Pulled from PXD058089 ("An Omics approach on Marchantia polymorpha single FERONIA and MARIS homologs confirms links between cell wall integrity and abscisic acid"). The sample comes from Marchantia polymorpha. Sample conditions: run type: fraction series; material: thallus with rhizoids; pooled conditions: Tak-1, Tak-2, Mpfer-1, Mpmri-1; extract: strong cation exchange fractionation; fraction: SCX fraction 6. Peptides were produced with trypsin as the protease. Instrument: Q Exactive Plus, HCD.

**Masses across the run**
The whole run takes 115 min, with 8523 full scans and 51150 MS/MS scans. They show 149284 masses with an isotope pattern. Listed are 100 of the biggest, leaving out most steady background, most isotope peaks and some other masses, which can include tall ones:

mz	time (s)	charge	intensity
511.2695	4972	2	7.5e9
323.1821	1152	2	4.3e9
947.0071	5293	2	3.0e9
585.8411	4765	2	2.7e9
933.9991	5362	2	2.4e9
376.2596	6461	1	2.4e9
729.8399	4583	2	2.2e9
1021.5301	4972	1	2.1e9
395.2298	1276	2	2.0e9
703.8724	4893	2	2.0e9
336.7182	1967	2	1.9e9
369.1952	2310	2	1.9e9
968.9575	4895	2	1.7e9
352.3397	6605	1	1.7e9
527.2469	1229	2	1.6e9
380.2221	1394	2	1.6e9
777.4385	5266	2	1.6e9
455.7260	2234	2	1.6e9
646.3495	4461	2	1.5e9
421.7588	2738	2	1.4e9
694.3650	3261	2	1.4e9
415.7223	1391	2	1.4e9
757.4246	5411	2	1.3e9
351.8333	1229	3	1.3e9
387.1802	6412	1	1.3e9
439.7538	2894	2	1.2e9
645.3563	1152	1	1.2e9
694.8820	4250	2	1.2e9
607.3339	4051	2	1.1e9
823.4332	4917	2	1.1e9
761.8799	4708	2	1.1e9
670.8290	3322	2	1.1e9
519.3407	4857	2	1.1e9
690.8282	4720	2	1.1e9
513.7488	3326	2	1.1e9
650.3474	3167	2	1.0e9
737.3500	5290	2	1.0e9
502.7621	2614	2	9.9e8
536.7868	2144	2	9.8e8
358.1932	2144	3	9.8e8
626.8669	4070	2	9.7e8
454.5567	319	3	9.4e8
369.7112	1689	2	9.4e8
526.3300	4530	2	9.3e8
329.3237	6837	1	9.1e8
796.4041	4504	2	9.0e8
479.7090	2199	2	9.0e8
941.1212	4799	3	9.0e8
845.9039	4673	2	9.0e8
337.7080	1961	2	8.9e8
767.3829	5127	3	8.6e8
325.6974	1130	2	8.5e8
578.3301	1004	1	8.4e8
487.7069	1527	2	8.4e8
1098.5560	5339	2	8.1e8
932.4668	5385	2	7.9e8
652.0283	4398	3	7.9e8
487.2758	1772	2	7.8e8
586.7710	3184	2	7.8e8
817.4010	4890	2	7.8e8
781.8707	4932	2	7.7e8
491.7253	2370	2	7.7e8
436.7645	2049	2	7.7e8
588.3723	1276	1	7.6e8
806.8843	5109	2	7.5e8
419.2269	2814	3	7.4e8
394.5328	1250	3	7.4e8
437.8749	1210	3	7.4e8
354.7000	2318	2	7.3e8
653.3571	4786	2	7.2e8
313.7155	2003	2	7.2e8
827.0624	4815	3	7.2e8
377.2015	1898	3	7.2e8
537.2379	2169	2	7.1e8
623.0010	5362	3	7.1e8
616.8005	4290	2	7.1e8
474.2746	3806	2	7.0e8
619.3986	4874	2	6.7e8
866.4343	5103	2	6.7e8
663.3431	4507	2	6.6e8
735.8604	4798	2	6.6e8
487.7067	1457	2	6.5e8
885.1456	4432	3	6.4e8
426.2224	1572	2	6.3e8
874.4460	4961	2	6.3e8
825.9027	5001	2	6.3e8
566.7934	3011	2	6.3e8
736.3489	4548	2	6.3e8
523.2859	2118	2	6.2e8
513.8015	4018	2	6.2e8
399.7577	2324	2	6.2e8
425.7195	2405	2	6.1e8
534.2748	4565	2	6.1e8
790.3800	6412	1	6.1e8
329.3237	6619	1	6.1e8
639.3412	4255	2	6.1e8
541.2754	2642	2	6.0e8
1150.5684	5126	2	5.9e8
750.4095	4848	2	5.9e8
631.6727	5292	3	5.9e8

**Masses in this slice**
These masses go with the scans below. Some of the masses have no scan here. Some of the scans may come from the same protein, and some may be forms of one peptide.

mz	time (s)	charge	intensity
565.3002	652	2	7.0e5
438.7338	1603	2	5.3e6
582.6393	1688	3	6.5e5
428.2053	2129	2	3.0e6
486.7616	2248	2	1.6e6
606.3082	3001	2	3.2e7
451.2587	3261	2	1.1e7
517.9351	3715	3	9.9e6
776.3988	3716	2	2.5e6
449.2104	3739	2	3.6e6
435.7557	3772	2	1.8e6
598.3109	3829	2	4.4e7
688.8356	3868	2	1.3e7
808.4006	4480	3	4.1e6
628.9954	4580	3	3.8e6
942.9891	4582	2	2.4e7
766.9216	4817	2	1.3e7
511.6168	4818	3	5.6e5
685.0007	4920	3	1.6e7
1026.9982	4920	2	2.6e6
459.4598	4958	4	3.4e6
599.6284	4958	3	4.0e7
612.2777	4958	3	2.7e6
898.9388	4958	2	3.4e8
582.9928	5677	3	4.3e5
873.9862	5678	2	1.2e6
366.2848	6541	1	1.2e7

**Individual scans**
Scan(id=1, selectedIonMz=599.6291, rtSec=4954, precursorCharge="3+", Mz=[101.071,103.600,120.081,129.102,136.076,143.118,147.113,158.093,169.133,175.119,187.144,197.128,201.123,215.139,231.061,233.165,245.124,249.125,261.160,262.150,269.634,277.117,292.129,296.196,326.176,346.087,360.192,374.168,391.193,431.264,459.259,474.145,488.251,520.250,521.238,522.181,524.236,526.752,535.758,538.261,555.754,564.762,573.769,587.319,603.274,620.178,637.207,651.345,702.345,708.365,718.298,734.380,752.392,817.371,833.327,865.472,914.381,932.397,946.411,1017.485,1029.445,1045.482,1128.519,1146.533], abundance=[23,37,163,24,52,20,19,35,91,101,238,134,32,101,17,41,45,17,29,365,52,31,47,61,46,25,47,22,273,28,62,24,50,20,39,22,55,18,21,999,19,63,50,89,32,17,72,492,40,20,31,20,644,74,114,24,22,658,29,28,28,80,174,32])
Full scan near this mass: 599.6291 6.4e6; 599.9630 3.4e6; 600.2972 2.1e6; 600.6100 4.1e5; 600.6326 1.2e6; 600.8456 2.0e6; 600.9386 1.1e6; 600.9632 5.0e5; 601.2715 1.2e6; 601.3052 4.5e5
Leading candidate: VPVYQDDDITLFESR
Match confidence: 0.98
Peak annotations:
m/z 101.071: imm Q
m/z 120.081: imm F
m/z 136.076: imm Y
m/z 158.093: y1-NH3
m/z 169.133: a2
m/z 175.119: y1
m/z 187.144: int(IT-CO)
m/z 197.128: b2
m/z 215.139: int(IT)
m/z 231.061: int(DD)
m/z 233.165: int(LF-CO)
m/z 245.124: y2-NH3
m/z 249.125: int(FE-CO)
m/z 261.160: int(LF)
m/z 262.150: y2
m/z 269.634: y4²⁺
m/z 277.117: int(FE)
m/z 292.129: int(YQ)
m/z 296.196: b3
m/z 326.176: y5²⁺
m/z 346.087: int(DDD)
m/z 360.192: int(PVY)
m/z 374.168: y3-NH3
m/z 391.193: y3
m/z 431.264: a4
m/z 459.259: b4
m/z 474.145: int(QDDD)
m/z 488.251: int(PVYQ)
m/z 520.250: y4-H2O
m/z 521.238: y4-NH3
m/z 522.181: int(YQDD)
m/z 538.261: y4
m/z 587.319: b5
m/z 603.274: int(PVYQD)
m/z 651.345: y5
m/z 702.345: b6
m/z 718.298: int(PVYQDD)
m/z 734.380: y6-H2O
m/z 752.392: y6
m/z 817.371: b7
m/z 865.472: y7
m/z 914.381: b8-H2O
m/z 932.397: b8
m/z 1017.485: a9
m/z 1045.482: b9
m/z 1128.519: b10-H2O
m/z 1146.533: b10

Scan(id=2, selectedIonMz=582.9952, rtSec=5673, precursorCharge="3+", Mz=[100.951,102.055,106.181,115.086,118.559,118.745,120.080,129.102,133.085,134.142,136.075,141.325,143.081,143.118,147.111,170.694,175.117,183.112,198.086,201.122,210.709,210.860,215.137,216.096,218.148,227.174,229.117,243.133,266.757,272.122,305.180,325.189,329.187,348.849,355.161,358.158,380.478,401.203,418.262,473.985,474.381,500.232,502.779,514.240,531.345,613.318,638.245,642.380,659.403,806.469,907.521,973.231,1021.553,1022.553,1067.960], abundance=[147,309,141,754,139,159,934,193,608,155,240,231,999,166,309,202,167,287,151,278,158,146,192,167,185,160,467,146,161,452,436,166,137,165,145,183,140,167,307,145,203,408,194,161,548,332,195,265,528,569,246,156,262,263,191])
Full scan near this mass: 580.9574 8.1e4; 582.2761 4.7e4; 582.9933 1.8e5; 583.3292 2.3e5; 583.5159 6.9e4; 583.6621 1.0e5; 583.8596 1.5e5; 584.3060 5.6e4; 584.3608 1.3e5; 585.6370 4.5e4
Leading candidate: AAEVEILNTFQLLSAK
Match confidence: 0.99
Peak annotations:
m/z 102.055: imm E
m/z 115.086: a2
m/z 120.080: imm F
m/z 129.102: y1-H2O
m/z 143.081: b2
m/z 147.111: y1
m/z 198.086: int(NT-H2O)
m/z 201.122: y2-NH3
m/z 215.137: int(EI-CO)
m/z 216.096: int(NT)
m/z 218.148: y2
m/z 227.174: int(IL)
m/z 229.117: int(EV)
m/z 243.133: int(EI)
m/z 272.122: b3
m/z 305.180: y3
m/z 358.158: int(EVE)
m/z 418.262: y4
m/z 500.232: b5
m/z 531.345: y5
m/z 613.318: b6
m/z 642.380: y6-NH3
m/z 659.403: y6
m/z 806.469: y7
m/z 907.521: y8
m/z 1021.553: y9
m/z 1022.553: y9 isotope

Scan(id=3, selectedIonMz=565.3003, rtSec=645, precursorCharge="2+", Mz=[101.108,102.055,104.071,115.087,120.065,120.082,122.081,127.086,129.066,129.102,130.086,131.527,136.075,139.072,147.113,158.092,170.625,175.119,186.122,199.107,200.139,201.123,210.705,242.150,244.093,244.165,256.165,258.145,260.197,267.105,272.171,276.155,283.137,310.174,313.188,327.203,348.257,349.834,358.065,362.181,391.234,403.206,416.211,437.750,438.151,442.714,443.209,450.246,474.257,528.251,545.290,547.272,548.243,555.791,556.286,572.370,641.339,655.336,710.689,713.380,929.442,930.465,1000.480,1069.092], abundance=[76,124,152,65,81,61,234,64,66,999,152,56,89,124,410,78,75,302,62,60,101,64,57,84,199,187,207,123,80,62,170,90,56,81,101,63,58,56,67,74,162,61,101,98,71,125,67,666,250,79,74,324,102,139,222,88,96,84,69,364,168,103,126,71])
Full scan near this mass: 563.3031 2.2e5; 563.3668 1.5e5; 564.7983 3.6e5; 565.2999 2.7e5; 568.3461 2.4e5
Leading candidate: KASEPAAPTEK picked at isotope +1
Match confidence: 0.99
Peak annotations:
m/z 101.108: a1
m/z 102.055: imm E
m/z 129.102: y1-H2O
m/z 130.086: y1-NH3
m/z 147.113: y1
m/z 200.139: b2
m/z 258.145: y2-H2O
m/z 276.155: y2
m/z 416.211: b4
m/z 474.257: y4
m/z 545.290: y5
m/z 555.791: prec-H2O²⁺
m/z 556.286: prec-NH3²⁺
m/z 655.336: b7
m/z 713.380: y7
m/z 929.442: y9
m/z 1000.480: y10

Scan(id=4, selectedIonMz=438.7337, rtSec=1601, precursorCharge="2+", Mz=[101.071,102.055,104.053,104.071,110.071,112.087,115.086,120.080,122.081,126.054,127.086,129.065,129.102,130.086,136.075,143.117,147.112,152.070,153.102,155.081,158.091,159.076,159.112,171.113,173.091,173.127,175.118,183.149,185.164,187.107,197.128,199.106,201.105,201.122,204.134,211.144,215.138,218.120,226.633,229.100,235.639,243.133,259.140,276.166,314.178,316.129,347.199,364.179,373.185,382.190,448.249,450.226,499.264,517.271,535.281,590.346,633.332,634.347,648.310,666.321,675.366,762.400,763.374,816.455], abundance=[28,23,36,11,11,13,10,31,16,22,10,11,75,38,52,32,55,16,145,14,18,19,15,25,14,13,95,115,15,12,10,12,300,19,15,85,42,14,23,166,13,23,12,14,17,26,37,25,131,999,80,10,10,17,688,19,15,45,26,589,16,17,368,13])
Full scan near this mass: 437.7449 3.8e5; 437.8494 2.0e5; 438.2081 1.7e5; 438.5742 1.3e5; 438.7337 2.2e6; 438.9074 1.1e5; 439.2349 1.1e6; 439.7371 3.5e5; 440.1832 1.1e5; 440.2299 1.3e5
Leading candidate: IPMSTATR
Match confidence: 0.99
Peak annotations:
m/z 104.053: imm M
m/z 112.087: imm R-NH3
m/z 155.081: int(TA-H2O)
m/z 158.091: y1-NH3
m/z 173.091: int(TA)
m/z 175.118: y1
m/z 183.149: a2
m/z 201.105: int(PM-CO)
m/z 211.144: b2
m/z 229.100: int(PM)
m/z 259.140: y2-NH3
m/z 276.166: y2
m/z 316.129: int(PMS)
m/z 347.199: y3
m/z 373.185: y7-H2O²⁺
m/z 382.190: y7²⁺
m/z 448.249: y4
m/z 517.271: y5-H2O
m/z 535.281: y5
m/z 648.310: y6-H2O
m/z 666.321: y6
m/z 763.374: y7

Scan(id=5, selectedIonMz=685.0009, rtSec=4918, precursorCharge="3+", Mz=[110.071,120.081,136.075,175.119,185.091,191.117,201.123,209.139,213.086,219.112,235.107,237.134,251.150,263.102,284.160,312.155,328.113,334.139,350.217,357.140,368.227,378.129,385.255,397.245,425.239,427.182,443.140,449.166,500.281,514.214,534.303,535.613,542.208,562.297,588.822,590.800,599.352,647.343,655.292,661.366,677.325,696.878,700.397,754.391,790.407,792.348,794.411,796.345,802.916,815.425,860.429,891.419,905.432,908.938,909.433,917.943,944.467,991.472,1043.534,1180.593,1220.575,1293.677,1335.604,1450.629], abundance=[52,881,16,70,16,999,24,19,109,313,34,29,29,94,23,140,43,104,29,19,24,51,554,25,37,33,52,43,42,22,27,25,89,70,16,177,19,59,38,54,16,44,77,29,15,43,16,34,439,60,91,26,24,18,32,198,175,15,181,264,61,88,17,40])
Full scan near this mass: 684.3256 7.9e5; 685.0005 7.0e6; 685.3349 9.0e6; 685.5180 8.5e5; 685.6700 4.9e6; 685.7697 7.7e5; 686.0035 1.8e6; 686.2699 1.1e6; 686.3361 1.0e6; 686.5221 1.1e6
Leading candidate: AFDDPDVIHVEDTVDPIR
Match confidence: 0.99
Peak annotations:
m/z 110.071: imm H
m/z 120.081: imm F
m/z 175.119: y1
m/z 185.091: int(DP-CO)
m/z 191.117: a2
m/z 201.123: int(TV)
m/z 209.139: int(HV-CO)
m/z 213.086: int(DP)
m/z 219.112: b2
m/z 235.107: int(FD-CO)
m/z 237.134: int(HV)
m/z 251.150: int(IH)
m/z 263.102: int(FD)
m/z 312.155: int(PDV)
m/z 328.113: int(DDP)
m/z 334.139: b3
m/z 350.217: int(VIH)
m/z 368.227: y3-NH3
m/z 378.129: int(FDD)
m/z 385.255: y3
m/z 425.239: int(PDVI)
m/z 427.182: int(DPDV)
m/z 443.140: int(DDPD)
m/z 449.166: b4
m/z 500.281: y4
m/z 562.297: int(PDVIH)
m/z 590.800: y10²⁺
m/z 599.352: y5
m/z 647.343: y11²⁺
m/z 661.366: int(PDVIHV)
m/z 696.878: y12²⁺
m/z 700.397: y6
m/z 754.391: y13²⁺
m/z 802.916: y14²⁺
m/z 815.425: y7
m/z 860.429: y15²⁺
m/z 908.938: y16-H2O²⁺
m/z 909.433: y16-NH3²⁺
m/z 917.943: y16²⁺
m/z 944.467: y8
m/z 991.472: y17²⁺
m/z 1043.534: y9
m/z 1180.593: y10
m/z 1293.677: y11

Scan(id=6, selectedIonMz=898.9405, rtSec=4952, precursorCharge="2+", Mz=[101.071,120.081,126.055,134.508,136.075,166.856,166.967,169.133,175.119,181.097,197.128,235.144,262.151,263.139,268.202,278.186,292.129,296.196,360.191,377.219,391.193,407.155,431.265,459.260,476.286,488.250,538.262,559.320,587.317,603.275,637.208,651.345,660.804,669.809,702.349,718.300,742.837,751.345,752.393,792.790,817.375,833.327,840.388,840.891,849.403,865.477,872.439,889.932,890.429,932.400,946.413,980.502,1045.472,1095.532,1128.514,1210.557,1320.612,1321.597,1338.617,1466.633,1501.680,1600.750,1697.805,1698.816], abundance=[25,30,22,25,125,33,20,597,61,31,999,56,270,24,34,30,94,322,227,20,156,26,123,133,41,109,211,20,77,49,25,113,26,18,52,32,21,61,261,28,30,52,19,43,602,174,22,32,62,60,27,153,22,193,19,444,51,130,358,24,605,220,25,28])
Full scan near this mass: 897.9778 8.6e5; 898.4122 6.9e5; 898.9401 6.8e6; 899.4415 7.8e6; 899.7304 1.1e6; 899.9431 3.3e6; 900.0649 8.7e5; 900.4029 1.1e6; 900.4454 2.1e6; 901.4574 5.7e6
The same neutral mass as scan 1, in a different charge state and at about the same time. Shared peaks include scan 1's b8, y1, y2, y3, y4, y5, y6 and y7.
Leading candidate: VPVYQDDDITLFESR
Match confidence: 0.99
Peak annotations:
m/z 101.071: imm Q
m/z 120.081: imm F
m/z 136.075: imm Y
m/z 169.133: a2
m/z 175.119: y1
m/z 197.128: b2
m/z 235.144: int(VY-CO)
m/z 262.151: y2
m/z 263.139: int(VY)
m/z 268.202: a3
m/z 278.186: b3-H2O
m/z 292.129: int(YQ)
m/z 296.196: b3
m/z 360.191: int(PVY)
m/z 391.193: y3
m/z 407.155: int(YQD)
m/z 431.265: a4
m/z 459.260: b4
m/z 488.250: int(PVYQ)
m/z 538.262: y4
m/z 559.320: a5
m/z 587.317: b5
m/z 603.275: int(PVYQD)
m/z 651.345: y5
m/z 660.804: y11-H2O²⁺
m/z 669.809: y11²⁺
m/z 702.349: b6
m/z 718.300: int(PVYQDD)
m/z 742.837: y12-NH3²⁺
m/z 751.345: y12²⁺
m/z 752.393: y6
m/z 817.375: b7
m/z 840.891: y14-NH3²⁺
m/z 849.403: y14²⁺
m/z 865.477: y7
m/z 889.932: prec-H2O²⁺
m/z 890.429: prec-NH3²⁺
m/z 932.400: b8
m/z 980.502: y8
m/z 1095.532: y9
m/z 1128.514: b10-H2O
m/z 1210.557: y10
m/z 1320.612: y11-H2O
m/z 1321.597: y11-NH3
m/z 1338.617: y11
m/z 1501.680: y12
m/z 1600.750: y13
m/z 1697.805: y14
m/z 1698.816: y14 isotope

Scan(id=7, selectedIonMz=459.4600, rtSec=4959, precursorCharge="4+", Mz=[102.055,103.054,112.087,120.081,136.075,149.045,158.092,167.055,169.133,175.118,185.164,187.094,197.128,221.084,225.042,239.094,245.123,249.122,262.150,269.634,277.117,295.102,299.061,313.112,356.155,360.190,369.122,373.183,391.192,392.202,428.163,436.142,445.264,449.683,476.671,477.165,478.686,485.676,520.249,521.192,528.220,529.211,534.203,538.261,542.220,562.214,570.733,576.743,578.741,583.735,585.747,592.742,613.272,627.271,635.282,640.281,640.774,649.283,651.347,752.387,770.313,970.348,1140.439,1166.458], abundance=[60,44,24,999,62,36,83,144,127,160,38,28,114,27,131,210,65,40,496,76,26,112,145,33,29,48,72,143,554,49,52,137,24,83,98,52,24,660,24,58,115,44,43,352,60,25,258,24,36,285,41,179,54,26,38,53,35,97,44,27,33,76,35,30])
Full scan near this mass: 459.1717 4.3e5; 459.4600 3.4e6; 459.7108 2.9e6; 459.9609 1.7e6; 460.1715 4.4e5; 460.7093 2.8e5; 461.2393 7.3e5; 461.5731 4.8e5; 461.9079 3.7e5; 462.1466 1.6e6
Compared with scan 6, the neutral mass is about 37.94 Da heavier. The peaks in common include scan 6's b2, y1, y2, y3, y4, y5 and y6. Moved by the same mass, divided by the ion's charge: scan 6's b8 to 970.348, y12²⁺ to 770.313.
Leading candidate: VPVYQDDDITLFESR with a calcium ion in place of two protons (+37.947 Da) (unlocalised)
Match confidence: 0.90
Peak annotations:
m/z 102.055: imm E
m/z 112.087: imm R-NH3
m/z 120.081: imm F
m/z 136.075: imm Y
m/z 158.092: y1-NH3
m/z 169.133: a2
m/z 175.118: y1
m/z 187.094: y3-H2O²⁺
m/z 197.128: b2
m/z 245.123: y2-NH3
m/z 249.122: int(FE-CO)
m/z 262.150: y2
m/z 269.634: y4²⁺
m/z 277.117: int(FE)
m/z 360.190: int(PVY)
m/z 373.183: y3-H2O
m/z 391.192: y3
m/z 520.249: y4-H2O
m/z 538.261: y4
m/z 651.347: y5
m/z 752.387: y6
m/z 770.313: y12²⁺
m/z 970.348: b8
m/z 1166.458: b10-H2O

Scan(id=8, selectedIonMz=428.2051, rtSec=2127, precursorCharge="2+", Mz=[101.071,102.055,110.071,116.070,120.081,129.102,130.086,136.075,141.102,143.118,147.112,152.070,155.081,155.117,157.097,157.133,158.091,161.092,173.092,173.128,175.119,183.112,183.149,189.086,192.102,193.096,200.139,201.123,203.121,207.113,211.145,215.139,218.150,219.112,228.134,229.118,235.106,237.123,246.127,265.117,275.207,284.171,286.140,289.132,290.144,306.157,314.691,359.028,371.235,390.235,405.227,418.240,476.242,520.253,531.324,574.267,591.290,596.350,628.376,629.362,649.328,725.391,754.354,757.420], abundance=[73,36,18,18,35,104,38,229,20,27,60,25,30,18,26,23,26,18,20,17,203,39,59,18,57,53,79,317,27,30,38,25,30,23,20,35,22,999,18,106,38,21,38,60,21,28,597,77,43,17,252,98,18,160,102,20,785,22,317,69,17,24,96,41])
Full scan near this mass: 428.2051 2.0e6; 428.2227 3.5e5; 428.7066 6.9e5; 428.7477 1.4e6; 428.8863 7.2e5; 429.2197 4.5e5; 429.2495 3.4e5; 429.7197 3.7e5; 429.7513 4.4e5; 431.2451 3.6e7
Leading candidate: TYADVMR
Match confidence: 0.99
Peak annotations:
m/z 136.075: imm Y
m/z 158.091: y1-NH3
m/z 175.119: y1
m/z 207.113: int(YA-CO)
m/z 235.106: int(YA)
m/z 237.123: a2
m/z 265.117: b2
m/z 286.140: int(ADV)
m/z 289.132: y2-NH3
m/z 306.157: y2
m/z 405.227: y3
m/z 520.253: y4
m/z 574.267: y5-NH3
m/z 591.290: y5
m/z 754.354: y6

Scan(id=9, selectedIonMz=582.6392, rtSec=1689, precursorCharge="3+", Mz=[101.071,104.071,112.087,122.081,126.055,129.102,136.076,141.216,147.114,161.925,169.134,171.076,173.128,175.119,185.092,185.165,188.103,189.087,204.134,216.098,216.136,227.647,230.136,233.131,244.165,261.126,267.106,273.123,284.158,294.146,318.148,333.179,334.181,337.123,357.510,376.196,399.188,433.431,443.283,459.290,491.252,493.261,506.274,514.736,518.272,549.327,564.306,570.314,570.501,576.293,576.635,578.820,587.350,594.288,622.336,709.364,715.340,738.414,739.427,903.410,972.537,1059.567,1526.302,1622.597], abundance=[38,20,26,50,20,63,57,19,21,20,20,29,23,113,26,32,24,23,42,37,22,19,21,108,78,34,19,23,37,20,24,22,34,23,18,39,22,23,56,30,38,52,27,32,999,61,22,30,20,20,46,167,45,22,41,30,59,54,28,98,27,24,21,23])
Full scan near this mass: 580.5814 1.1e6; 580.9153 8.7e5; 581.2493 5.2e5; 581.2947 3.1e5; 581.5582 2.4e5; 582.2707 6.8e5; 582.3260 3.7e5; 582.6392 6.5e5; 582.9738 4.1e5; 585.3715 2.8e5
Leading candidate: QSLSSSPSGNTLQSKPK
Match confidence: 0.99
Peak annotations:
m/z 101.071: a1
m/z 129.102: y1-H2O
m/z 147.114: y1
m/z 188.103: a2
m/z 216.098: b2
m/z 244.165: y2
m/z 399.188: b4-NH3
m/z 459.290: y4
m/z 570.314: y5-NH3
m/z 576.635: prec-H2O³⁺
m/z 578.820: y11²⁺
m/z 587.350: y5
m/z 622.336: y12²⁺
m/z 709.364: y14²⁺
m/z 972.537: y9
m/z 1059.567: y10

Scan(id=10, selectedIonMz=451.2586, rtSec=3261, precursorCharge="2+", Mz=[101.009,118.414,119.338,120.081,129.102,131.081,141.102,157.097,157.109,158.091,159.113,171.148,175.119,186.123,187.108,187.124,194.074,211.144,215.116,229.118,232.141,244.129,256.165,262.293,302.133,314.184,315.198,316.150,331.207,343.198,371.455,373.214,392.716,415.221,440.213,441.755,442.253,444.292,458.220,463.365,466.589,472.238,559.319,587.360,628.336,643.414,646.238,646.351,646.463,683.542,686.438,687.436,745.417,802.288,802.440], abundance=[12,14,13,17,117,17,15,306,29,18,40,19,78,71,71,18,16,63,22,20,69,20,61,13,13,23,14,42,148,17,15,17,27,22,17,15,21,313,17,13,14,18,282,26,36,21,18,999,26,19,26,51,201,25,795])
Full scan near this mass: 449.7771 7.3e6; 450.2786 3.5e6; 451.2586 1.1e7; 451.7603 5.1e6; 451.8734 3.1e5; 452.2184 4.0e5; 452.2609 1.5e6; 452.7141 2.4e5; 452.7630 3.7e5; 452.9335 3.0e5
Leading candidate: VGVSDIVGR
Match confidence: 0.99
Peak annotations:
m/z 129.102: a2
m/z 157.097: b2
m/z 157.109: y1-H2O
m/z 158.091: y1-NH3
m/z 159.113: int(VS-CO)
m/z 175.119: y1
m/z 187.108: int(VS)
m/z 215.116: y2-NH3
m/z 229.118: int(DI)
m/z 232.141: y2
m/z 244.129: int(GVS)
m/z 256.165: b3
m/z 302.133: int(VSD)
m/z 314.184: y3-NH3
m/z 316.150: int(SDI)
m/z 331.207: y3
m/z 343.198: b4
m/z 373.214: y7²⁺
m/z 392.716: y8-H2O²⁺
m/z 440.213: b5-H2O
m/z 442.253: prec-H2O²⁺
m/z 444.292: y4
m/z 458.220: b5
m/z 559.319: y5
m/z 628.336: y6-H2O
m/z 646.351: y6
m/z 745.417: y7
m/z 802.440: y8

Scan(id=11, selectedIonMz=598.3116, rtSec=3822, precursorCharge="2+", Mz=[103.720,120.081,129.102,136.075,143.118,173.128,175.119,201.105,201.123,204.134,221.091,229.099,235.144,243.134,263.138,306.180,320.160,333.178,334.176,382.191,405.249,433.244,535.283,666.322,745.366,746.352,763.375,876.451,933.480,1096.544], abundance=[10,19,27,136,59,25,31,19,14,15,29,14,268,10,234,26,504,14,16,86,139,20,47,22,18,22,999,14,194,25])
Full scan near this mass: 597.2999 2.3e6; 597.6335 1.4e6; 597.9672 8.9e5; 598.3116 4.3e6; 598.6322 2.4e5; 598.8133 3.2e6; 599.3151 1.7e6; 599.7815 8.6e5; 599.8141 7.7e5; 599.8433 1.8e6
Relative to scan 4, this peptide measures about 319.16 Da heavier. Recurring here: that scan's y1, y5, y6, y7 and y7²⁺.
Leading candidate: VYGIPMSTATR
Match confidence: 0.99
Peak annotations:
m/z 136.075: imm Y
m/z 175.119: y1
m/z 201.105: int(PM-CO)
m/z 221.091: int(YG)
m/z 229.099: int(PM)
m/z 235.144: a2
m/z 263.138: b2
m/z 320.160: b3
m/z 334.176: int(YGI)
m/z 382.191: y7²⁺
m/z 405.249: a4
m/z 433.244: b4
m/z 535.283: y5
m/z 666.322: y6
m/z 745.366: y7-H2O
m/z 746.352: y7-NH3
m/z 763.375: y7
m/z 876.451: y8
m/z 933.480: y9
m/z 1096.544: y10

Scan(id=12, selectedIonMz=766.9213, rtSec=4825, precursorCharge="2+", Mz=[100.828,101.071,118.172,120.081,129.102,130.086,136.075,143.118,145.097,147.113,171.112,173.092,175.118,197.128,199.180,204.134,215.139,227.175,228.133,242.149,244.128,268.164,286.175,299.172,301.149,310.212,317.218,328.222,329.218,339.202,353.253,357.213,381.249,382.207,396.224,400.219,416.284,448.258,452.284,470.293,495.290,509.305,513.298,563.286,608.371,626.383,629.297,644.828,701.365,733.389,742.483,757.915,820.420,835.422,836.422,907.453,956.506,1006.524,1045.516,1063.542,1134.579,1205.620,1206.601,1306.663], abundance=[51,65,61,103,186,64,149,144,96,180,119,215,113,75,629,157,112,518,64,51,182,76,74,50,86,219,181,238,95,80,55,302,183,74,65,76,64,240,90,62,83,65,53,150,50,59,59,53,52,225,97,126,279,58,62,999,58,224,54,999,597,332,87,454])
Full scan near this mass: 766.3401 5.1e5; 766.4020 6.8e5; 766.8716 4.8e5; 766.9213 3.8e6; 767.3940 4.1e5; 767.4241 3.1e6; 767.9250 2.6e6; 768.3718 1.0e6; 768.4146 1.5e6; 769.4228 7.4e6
Leading candidate: ILTAAGVSSGIDMGLK
Match confidence: 0.99
Peak annotations:
m/z 129.102: y1-H2O
m/z 130.086: y1-NH3
m/z 143.118: int(GI-CO)
m/z 145.097: int(TA-CO)
m/z 147.113: y1
m/z 171.112: int(GI)
m/z 173.092: int(TA)
m/z 197.128: int(LT-H2O)
m/z 199.180: a2
m/z 215.139: int(LT)
m/z 227.175: b2
m/z 228.133: int(AGV)
m/z 244.128: int(TAA)
m/z 268.164: int(LTA-H2O)
m/z 286.175: int(LTA)
m/z 299.172: int(AAGV)
m/z 301.149: int(TAAG)
m/z 310.212: b3-H2O
m/z 317.218: y3
m/z 328.222: b3
m/z 357.213: int(LTAA)
m/z 381.249: b4-H2O
m/z 448.258: y4
m/z 452.284: b5-H2O
m/z 470.293: b5
m/z 509.305: b6-H2O
m/z 563.286: y5
m/z 608.371: b7-H2O
m/z 626.383: b7
m/z 644.828: y14-H2O²⁺
m/z 701.365: y15-H2O²⁺
m/z 733.389: y7
m/z 757.915: prec-H2O²⁺
m/z 820.420: y8
m/z 907.453: y9
m/z 1006.524: y10
m/z 1063.542: y11
m/z 1134.579: y12
m/z 1205.620: y13
m/z 1306.663: y14

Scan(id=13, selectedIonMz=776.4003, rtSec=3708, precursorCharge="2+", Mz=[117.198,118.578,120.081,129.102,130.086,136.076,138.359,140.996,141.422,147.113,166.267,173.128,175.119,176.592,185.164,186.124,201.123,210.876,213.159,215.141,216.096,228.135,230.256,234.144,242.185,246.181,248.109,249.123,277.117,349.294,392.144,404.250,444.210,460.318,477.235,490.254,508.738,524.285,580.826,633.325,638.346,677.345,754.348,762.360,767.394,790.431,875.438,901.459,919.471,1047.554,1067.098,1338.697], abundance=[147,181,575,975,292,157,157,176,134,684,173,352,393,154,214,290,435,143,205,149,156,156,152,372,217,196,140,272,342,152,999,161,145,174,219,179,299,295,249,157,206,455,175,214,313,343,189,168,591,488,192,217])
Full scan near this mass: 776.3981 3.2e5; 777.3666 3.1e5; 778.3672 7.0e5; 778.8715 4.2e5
Leading candidate: FEDLKELGSESAVK
Match confidence: 0.99
Peak annotations:
m/z 120.081: imm F
m/z 129.102: y1-H2O
m/z 130.086: y1-NH3
m/z 147.113: y1
m/z 242.185: int(LK)
m/z 246.181: y2
m/z 249.123: a2
m/z 277.117: b2
m/z 392.144: b3
m/z 404.250: y4
m/z 524.285: y10²⁺
m/z 580.826: y11²⁺
m/z 633.325: b5
m/z 638.346: y12²⁺
m/z 677.345: y7
m/z 762.360: b6
m/z 767.394: prec-H2O²⁺
m/z 790.431: y8
m/z 875.438: b7
m/z 901.459: y9-H2O
m/z 919.471: y9
m/z 1047.554: y10

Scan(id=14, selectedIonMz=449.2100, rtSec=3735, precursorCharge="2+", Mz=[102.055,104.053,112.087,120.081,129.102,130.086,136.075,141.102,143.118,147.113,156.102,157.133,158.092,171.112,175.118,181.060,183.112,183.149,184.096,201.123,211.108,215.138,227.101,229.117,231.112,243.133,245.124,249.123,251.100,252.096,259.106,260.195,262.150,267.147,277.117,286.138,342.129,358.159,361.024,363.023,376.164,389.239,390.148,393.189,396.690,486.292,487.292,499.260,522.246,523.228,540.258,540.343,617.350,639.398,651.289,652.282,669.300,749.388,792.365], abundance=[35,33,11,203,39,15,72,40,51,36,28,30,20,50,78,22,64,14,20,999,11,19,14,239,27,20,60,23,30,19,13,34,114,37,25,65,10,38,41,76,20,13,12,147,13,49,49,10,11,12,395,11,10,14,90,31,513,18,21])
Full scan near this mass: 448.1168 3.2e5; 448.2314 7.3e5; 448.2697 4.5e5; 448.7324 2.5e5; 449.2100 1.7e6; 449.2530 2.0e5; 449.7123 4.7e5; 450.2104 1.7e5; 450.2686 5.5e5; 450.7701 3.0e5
Leading candidate: DLEFMSR
Match confidence: 0.99
Peak annotations:
m/z 102.055: imm E
m/z 104.053: imm M
m/z 112.087: imm R-NH3
m/z 120.081: imm F
m/z 158.092: y1-NH3
m/z 175.118: y1
m/z 201.123: a2
m/z 211.108: b2-H2O
m/z 215.138: int(LE-CO)
m/z 229.117: b2
m/z 243.133: int(LE)
m/z 245.124: y2-NH3
m/z 249.123: int(EF-CO)
m/z 259.106: int(EF-H2O)
m/z 262.150: y2
m/z 277.117: int(EF)
m/z 358.159: b3
m/z 376.164: y3-NH3
m/z 393.189: y3
m/z 522.246: y4-H2O
m/z 523.228: y4-NH3
m/z 540.258: y4
m/z 651.289: y5-H2O
m/z 669.300: y5

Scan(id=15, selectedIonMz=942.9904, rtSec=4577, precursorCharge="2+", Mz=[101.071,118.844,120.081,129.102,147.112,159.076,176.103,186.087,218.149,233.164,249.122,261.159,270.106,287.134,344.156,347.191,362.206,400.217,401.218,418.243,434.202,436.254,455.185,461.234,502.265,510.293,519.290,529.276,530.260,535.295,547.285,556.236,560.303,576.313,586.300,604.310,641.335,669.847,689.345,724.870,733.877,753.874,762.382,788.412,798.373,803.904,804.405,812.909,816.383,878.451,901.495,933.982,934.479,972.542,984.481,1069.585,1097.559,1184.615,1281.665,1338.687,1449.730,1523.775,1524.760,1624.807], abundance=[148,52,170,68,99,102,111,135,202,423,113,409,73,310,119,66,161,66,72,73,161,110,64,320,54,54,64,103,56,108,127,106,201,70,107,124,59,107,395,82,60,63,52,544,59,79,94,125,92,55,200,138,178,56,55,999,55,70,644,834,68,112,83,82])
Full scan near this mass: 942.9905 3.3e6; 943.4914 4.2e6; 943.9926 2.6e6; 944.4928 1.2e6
Leading candidate: IFTGQGPDPAIVEVNEAK
Match confidence: 0.99
Peak annotations:
m/z 101.071: imm Q
m/z 120.081: imm F
m/z 129.102: y1-H2O
m/z 147.112: y1
m/z 159.076: int(TG)
m/z 186.087: int(GQ)
m/z 218.149: y2
m/z 233.164: a2
m/z 249.122: int(FT)
m/z 261.159: b2
m/z 270.106: int(GPD)
m/z 287.134: int(TGQ)
m/z 344.156: int(TGQG)
m/z 347.191: y3
m/z 362.206: b3
m/z 401.218: b4-H2O
m/z 434.202: int(FTGQ)
m/z 461.234: y4
m/z 510.293: int(PAIVE)
m/z 519.290: a5
m/z 529.276: b5-H2O
m/z 530.260: b5-NH3
m/z 535.295: y10²⁺
m/z 547.285: b5
m/z 560.303: y5
m/z 576.313: a6
m/z 586.300: b6-H2O
m/z 604.310: b6
m/z 641.335: y12²⁺
m/z 669.847: y13²⁺
m/z 689.345: y6
m/z 724.870: y14-H2O²⁺
m/z 733.877: y14²⁺
m/z 753.874: y15-NH3²⁺
m/z 762.382: y15²⁺
m/z 788.412: y7
m/z 798.373: b8-H2O
m/z 803.904: y16-H2O²⁺
m/z 804.405: y16-H2O²⁺ isotope
m/z 812.909: y16²⁺
m/z 816.383: b8
m/z 901.495: y8
m/z 933.982: prec-H2O²⁺
m/z 934.479: prec-NH3²⁺
m/z 972.542: y9
m/z 984.481: b10
m/z 1069.585: y10
m/z 1097.559: b11
m/z 1184.615: y11
m/z 1281.665: y12
m/z 1338.687: y13
m/z 1449.730: y14-NH3
m/z 1523.775: y15
m/z 1624.807: y16

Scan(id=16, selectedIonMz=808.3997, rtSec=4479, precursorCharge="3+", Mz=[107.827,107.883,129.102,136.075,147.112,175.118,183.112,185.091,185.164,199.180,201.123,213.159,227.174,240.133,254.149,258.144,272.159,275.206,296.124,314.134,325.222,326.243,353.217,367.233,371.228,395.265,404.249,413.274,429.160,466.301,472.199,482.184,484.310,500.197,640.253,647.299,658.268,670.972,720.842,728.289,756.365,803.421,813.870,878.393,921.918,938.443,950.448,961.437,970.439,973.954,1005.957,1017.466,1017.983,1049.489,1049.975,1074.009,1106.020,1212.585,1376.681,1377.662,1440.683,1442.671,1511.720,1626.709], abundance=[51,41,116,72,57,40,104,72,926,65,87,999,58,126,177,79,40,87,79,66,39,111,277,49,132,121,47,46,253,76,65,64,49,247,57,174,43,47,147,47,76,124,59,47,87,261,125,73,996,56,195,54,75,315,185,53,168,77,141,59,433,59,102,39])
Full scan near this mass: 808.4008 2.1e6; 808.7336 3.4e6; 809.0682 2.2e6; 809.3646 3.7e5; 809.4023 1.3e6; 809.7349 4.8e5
Leading candidate: ILSPDRNDAFAM(ox)GDKTPDSSIR picked at isotope +1
Match confidence: 0.25
Other candidates: something else [0.75]
Peak annotations:
m/z 175.118: y1
m/z 199.180: a2
m/z 227.174: b2
m/z 647.299: y12²⁺
m/z 720.842: y13²⁺
m/z 756.365: y14²⁺
m/z 813.870: y15²⁺
m/z 1376.681: y13-CH4SO
m/z 1440.683: y13
m/z 1511.720: y14

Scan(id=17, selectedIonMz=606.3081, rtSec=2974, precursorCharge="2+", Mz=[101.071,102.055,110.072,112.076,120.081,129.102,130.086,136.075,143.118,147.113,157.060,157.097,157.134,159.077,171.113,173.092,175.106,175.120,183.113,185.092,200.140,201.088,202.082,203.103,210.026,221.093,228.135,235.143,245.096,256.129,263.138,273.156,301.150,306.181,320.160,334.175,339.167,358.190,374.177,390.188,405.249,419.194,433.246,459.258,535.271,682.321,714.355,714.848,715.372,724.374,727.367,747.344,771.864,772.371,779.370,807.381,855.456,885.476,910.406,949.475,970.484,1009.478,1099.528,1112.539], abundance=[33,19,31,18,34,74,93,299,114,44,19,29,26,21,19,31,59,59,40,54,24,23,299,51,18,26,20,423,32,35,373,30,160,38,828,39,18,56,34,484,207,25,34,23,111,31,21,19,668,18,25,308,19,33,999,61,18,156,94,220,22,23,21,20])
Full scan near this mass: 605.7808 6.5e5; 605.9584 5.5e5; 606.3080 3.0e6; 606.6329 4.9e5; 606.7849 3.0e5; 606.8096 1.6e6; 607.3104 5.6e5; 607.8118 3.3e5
Against scan 11, the neutral mass is about 15.99 Da heavier. Recurring here: that scan's b2, b3, b4 and y1. Shifted by that mass, divided by the ion's charge: that scan's y6 to 682.321, y7 to 779.370, y7²⁺ to 390.188, y9 to 949.475, y10 to 1112.539.
Leading candidate: VYGIPM(ox)STATR
Match confidence: 0.99
Peak annotations:
m/z 136.075: imm Y
m/z 143.118: int(GI-CO)
m/z 171.113: int(GI)
m/z 173.092: int(TA)
m/z 175.120: y1
m/z 221.093: int(YG)
m/z 235.143: a2
m/z 245.096: int(PM(ox))
m/z 263.138: b2
m/z 320.160: b3
m/z 334.175: int(YGI)
m/z 358.190: y7-CH4SO²⁺
m/z 390.188: y7²⁺
m/z 405.249: a4
m/z 433.246: b4
m/z 682.321: y6
m/z 715.372: y7-CH4SO
m/z 779.370: y7
m/z 885.476: y9-CH4SO
m/z 949.475: y9
m/z 1112.539: y10

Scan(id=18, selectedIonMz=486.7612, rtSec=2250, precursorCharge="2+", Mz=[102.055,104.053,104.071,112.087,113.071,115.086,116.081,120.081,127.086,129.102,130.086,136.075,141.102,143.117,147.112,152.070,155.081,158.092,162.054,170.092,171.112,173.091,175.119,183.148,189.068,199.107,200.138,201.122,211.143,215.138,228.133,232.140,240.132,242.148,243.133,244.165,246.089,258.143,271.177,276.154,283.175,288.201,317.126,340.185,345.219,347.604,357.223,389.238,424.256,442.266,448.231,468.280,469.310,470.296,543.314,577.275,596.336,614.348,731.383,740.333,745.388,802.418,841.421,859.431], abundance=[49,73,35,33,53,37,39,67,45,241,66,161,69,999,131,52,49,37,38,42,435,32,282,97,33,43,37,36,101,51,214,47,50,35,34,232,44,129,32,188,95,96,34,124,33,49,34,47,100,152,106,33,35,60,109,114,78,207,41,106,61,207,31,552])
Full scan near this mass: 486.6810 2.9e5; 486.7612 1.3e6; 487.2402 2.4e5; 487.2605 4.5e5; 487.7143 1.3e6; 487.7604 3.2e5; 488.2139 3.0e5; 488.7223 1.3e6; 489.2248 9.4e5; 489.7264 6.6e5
Leading candidate: LGGMATPTPK
Match confidence: 0.99
Peak annotations:
m/z 104.053: imm M
m/z 129.102: y1-H2O
m/z 130.086: y1-NH3
m/z 143.117: a2
m/z 147.112: y1
m/z 155.081: int(AT-H2O)
m/z 171.112: b2
m/z 173.091: int(AT)
m/z 189.068: int(GM)
m/z 199.107: int(TP)
m/z 200.138: a3
m/z 228.133: b3
m/z 244.165: y2
m/z 246.089: int(GGM)
m/z 317.126: int(GGMA)
m/z 424.256: y4-H2O
m/z 442.266: y4
m/z 543.314: y5
m/z 596.336: y6-H2O
m/z 614.348: y6
m/z 745.388: y7
m/z 841.421: y9-H2O
m/z 859.431: y9

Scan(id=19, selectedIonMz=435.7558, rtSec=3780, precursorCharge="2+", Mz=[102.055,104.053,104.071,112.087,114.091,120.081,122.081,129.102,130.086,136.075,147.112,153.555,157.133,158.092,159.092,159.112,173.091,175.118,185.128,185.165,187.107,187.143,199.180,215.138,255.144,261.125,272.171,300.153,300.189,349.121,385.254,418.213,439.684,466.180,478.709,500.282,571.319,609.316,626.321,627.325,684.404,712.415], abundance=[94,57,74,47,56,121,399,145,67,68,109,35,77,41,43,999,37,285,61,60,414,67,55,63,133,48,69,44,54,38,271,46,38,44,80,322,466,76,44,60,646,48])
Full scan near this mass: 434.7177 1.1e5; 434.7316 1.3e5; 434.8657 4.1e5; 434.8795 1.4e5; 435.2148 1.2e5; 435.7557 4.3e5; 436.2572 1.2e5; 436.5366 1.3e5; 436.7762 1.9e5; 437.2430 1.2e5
Leading candidate: SVLADLPR
Match confidence: 0.99
Peak annotations:
m/z 112.087: imm R-NH3
m/z 157.133: int(LA-CO)
m/z 158.092: y1-NH3
m/z 159.112: a2
m/z 175.118: y1
m/z 185.128: int(LA)
m/z 187.107: b2
m/z 255.144: y2-NH3
m/z 272.171: y2
m/z 300.153: int(LAD)
m/z 300.189: b3
m/z 385.254: y3
m/z 500.282: y4
m/z 571.319: y5
m/z 684.404: y6

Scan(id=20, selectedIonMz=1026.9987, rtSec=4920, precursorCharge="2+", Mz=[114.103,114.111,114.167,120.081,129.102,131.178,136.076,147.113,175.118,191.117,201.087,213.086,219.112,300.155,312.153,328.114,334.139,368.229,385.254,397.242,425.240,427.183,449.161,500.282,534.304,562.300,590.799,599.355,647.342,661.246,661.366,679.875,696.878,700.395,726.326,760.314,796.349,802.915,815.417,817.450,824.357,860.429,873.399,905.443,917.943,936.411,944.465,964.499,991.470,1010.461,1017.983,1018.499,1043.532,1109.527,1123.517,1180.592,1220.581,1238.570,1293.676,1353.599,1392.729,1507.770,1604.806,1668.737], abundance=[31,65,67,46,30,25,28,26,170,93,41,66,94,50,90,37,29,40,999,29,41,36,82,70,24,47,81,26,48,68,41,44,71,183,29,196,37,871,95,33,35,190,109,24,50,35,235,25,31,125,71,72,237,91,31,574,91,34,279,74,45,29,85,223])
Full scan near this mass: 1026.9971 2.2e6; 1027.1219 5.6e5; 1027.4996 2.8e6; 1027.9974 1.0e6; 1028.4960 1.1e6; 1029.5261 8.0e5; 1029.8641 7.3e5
Same neutral mass as scan 5, at another charge and at about the same time. The peaks in common include scan 5's y10²⁺, y11, y11²⁺, y12²⁺, y14²⁺, y15²⁺, y16²⁺ and y17²⁺.
Leading candidate: AFDDPDVIHVEDTVDPIR
Match confidence: 0.99
Peak annotations:
m/z 120.081: imm F
m/z 175.118: y1
m/z 191.117: a2
m/z 213.086: int(DP)
m/z 219.112: b2
m/z 312.153: int(PDV)
m/z 328.114: int(DDP)
m/z 334.139: b3
m/z 368.229: y3-NH3
m/z 385.254: y3
m/z 425.240: int(PDVI)
m/z 427.183: int(DPDV)
m/z 449.161: b4
m/z 500.282: y4
m/z 562.300: int(PDVIH)
m/z 590.799: y10²⁺
m/z 599.355: y5
m/z 647.342: y11²⁺
m/z 661.246: b6
m/z 661.366: int(PDVIHV)
m/z 696.878: y12²⁺
m/z 700.395: y6
m/z 760.314: b7
m/z 802.915: y14²⁺
m/z 815.417: y7
m/z 860.429: y15²⁺
m/z 873.399: b8
m/z 917.943: y16²⁺
m/z 944.465: y8
m/z 991.470: y17²⁺
m/z 1010.461: b9
m/z 1017.983: prec-H2O²⁺
m/z 1043.532: y9
m/z 1109.527: b10
m/z 1180.592: y10
m/z 1238.570: b11
m/z 1293.676: y11
m/z 1353.599: b12
m/z 1392.729: y12
m/z 1507.770: y13
m/z 1604.806: y14
m/z 1668.737: b15

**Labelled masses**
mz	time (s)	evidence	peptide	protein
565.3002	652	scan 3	KASEPAAPTEK picked at isotope +1	Obg-like ATPase 1 (A0A176VJC2)
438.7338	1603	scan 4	IPMSTATR	glutathione transferase (A0A176WQR5)
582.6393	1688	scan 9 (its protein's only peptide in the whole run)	QSLSSSPSGNTLQSKPK	Uncharacterized protein (A0A176VQC8) (rests on one peptide)
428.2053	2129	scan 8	TYADVMR	Obg-like ATPase 1 (A0A176VJC2)
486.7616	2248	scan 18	LGGMATPTPK	Obg-like ATPase 1 (A0A176VJC2)
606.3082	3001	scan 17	VYGIPM(ox)STATR	glutathione transferase (A0A176WQR5)
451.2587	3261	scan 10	VGVSDIVGR	Obg-like ATPase 1 (A0A176VJC2)
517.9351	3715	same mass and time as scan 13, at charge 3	FEDLKELGSESAVK	Obg-like ATPase 1 (A0A176VJC2)
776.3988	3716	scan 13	FEDLKELGSESAVK	Obg-like ATPase 1 (A0A176VJC2)
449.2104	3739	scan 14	DLEFMSR	Obg-like ATPase 1 (A0A176VJC2)
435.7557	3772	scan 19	SVLADLPR	Obg-like ATPase 1 (A0A176VJC2)
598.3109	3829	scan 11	VYGIPMSTATR	glutathione transferase (A0A176WQR5)
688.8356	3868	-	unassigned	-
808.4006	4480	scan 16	ILSPDRNDAFAM(ox)GDKTPDSSIR picked at isotope +1 (only a guess)	Obg-like ATPase 1 (A0A176VJC2), if the peptide is right
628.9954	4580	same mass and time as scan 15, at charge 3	IFTGQGPDPAIVEVNEAK	glutathione transferase (A0A176WQR5)
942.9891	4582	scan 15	IFTGQGPDPAIVEVNEAK	glutathione transferase (A0A176WQR5)
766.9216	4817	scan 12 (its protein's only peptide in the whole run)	ILTAAGVSSGIDMGLK	DJ-1/PfpI domain-containing protein (A0A176VLF2) (rests on one peptide)
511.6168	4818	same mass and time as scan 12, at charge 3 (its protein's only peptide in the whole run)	ILTAAGVSSGIDMGLK	DJ-1/PfpI domain-containing protein (A0A176VLF2) (rests on one peptide)
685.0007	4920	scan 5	AFDDPDVIHVEDTVDPIR	Obg-like ATPase 1 (A0A176VJC2)
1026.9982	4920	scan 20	AFDDPDVIHVEDTVDPIR	Obg-like ATPase 1 (A0A176VJC2)
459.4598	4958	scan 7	VPVYQDDDITLFESR with a calcium ion in place of two protons (+37.947 Da); the site is not settled	a variant or close relative of glutathione transferase (A0A176WQR5)
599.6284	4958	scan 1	VPVYQDDDITLFESR	a variant or close relative of glutathione transferase (A0A176WQR5)
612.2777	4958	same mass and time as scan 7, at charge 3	VPVYQDDDITLFESR and a calcium ion in place of two protons (+37.947 Da), position not fixed by the fragments	a variant or close relative of glutathione transferase (A0A176WQR5)
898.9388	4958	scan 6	VPVYQDDDITLFESR	a variant or close relative of glutathione transferase (A0A176WQR5)
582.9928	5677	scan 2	AAEVEILNTFQLLSAK	Obg-like ATPase 1 (A0A176VJC2)
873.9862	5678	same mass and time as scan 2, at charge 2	AAEVEILNTFQLLSAK	Obg-like ATPase 1 (A0A176VJC2)
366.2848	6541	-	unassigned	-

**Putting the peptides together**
- Scans 1, 4, 6, 7, 11, 15 and 17: 4 peptides of glutathione transferase (AXG93_2587s1640, A0A176WQR5) or of its close relatives.
- Scans 2, 3, 5, 8, 10, 13, 14, 18, 19 and 20: 9 peptides of Obg-like ATPase 1 (AXG93_4905s1210, A0A176VJC2). These scans cover residues 77-84, 137-143, 169-179, 292-301, 822-830, 1528-1545, 1558-1564, 1608-1623 and 1749-1762 of its 1794 residues. Scan 16 may belong here too.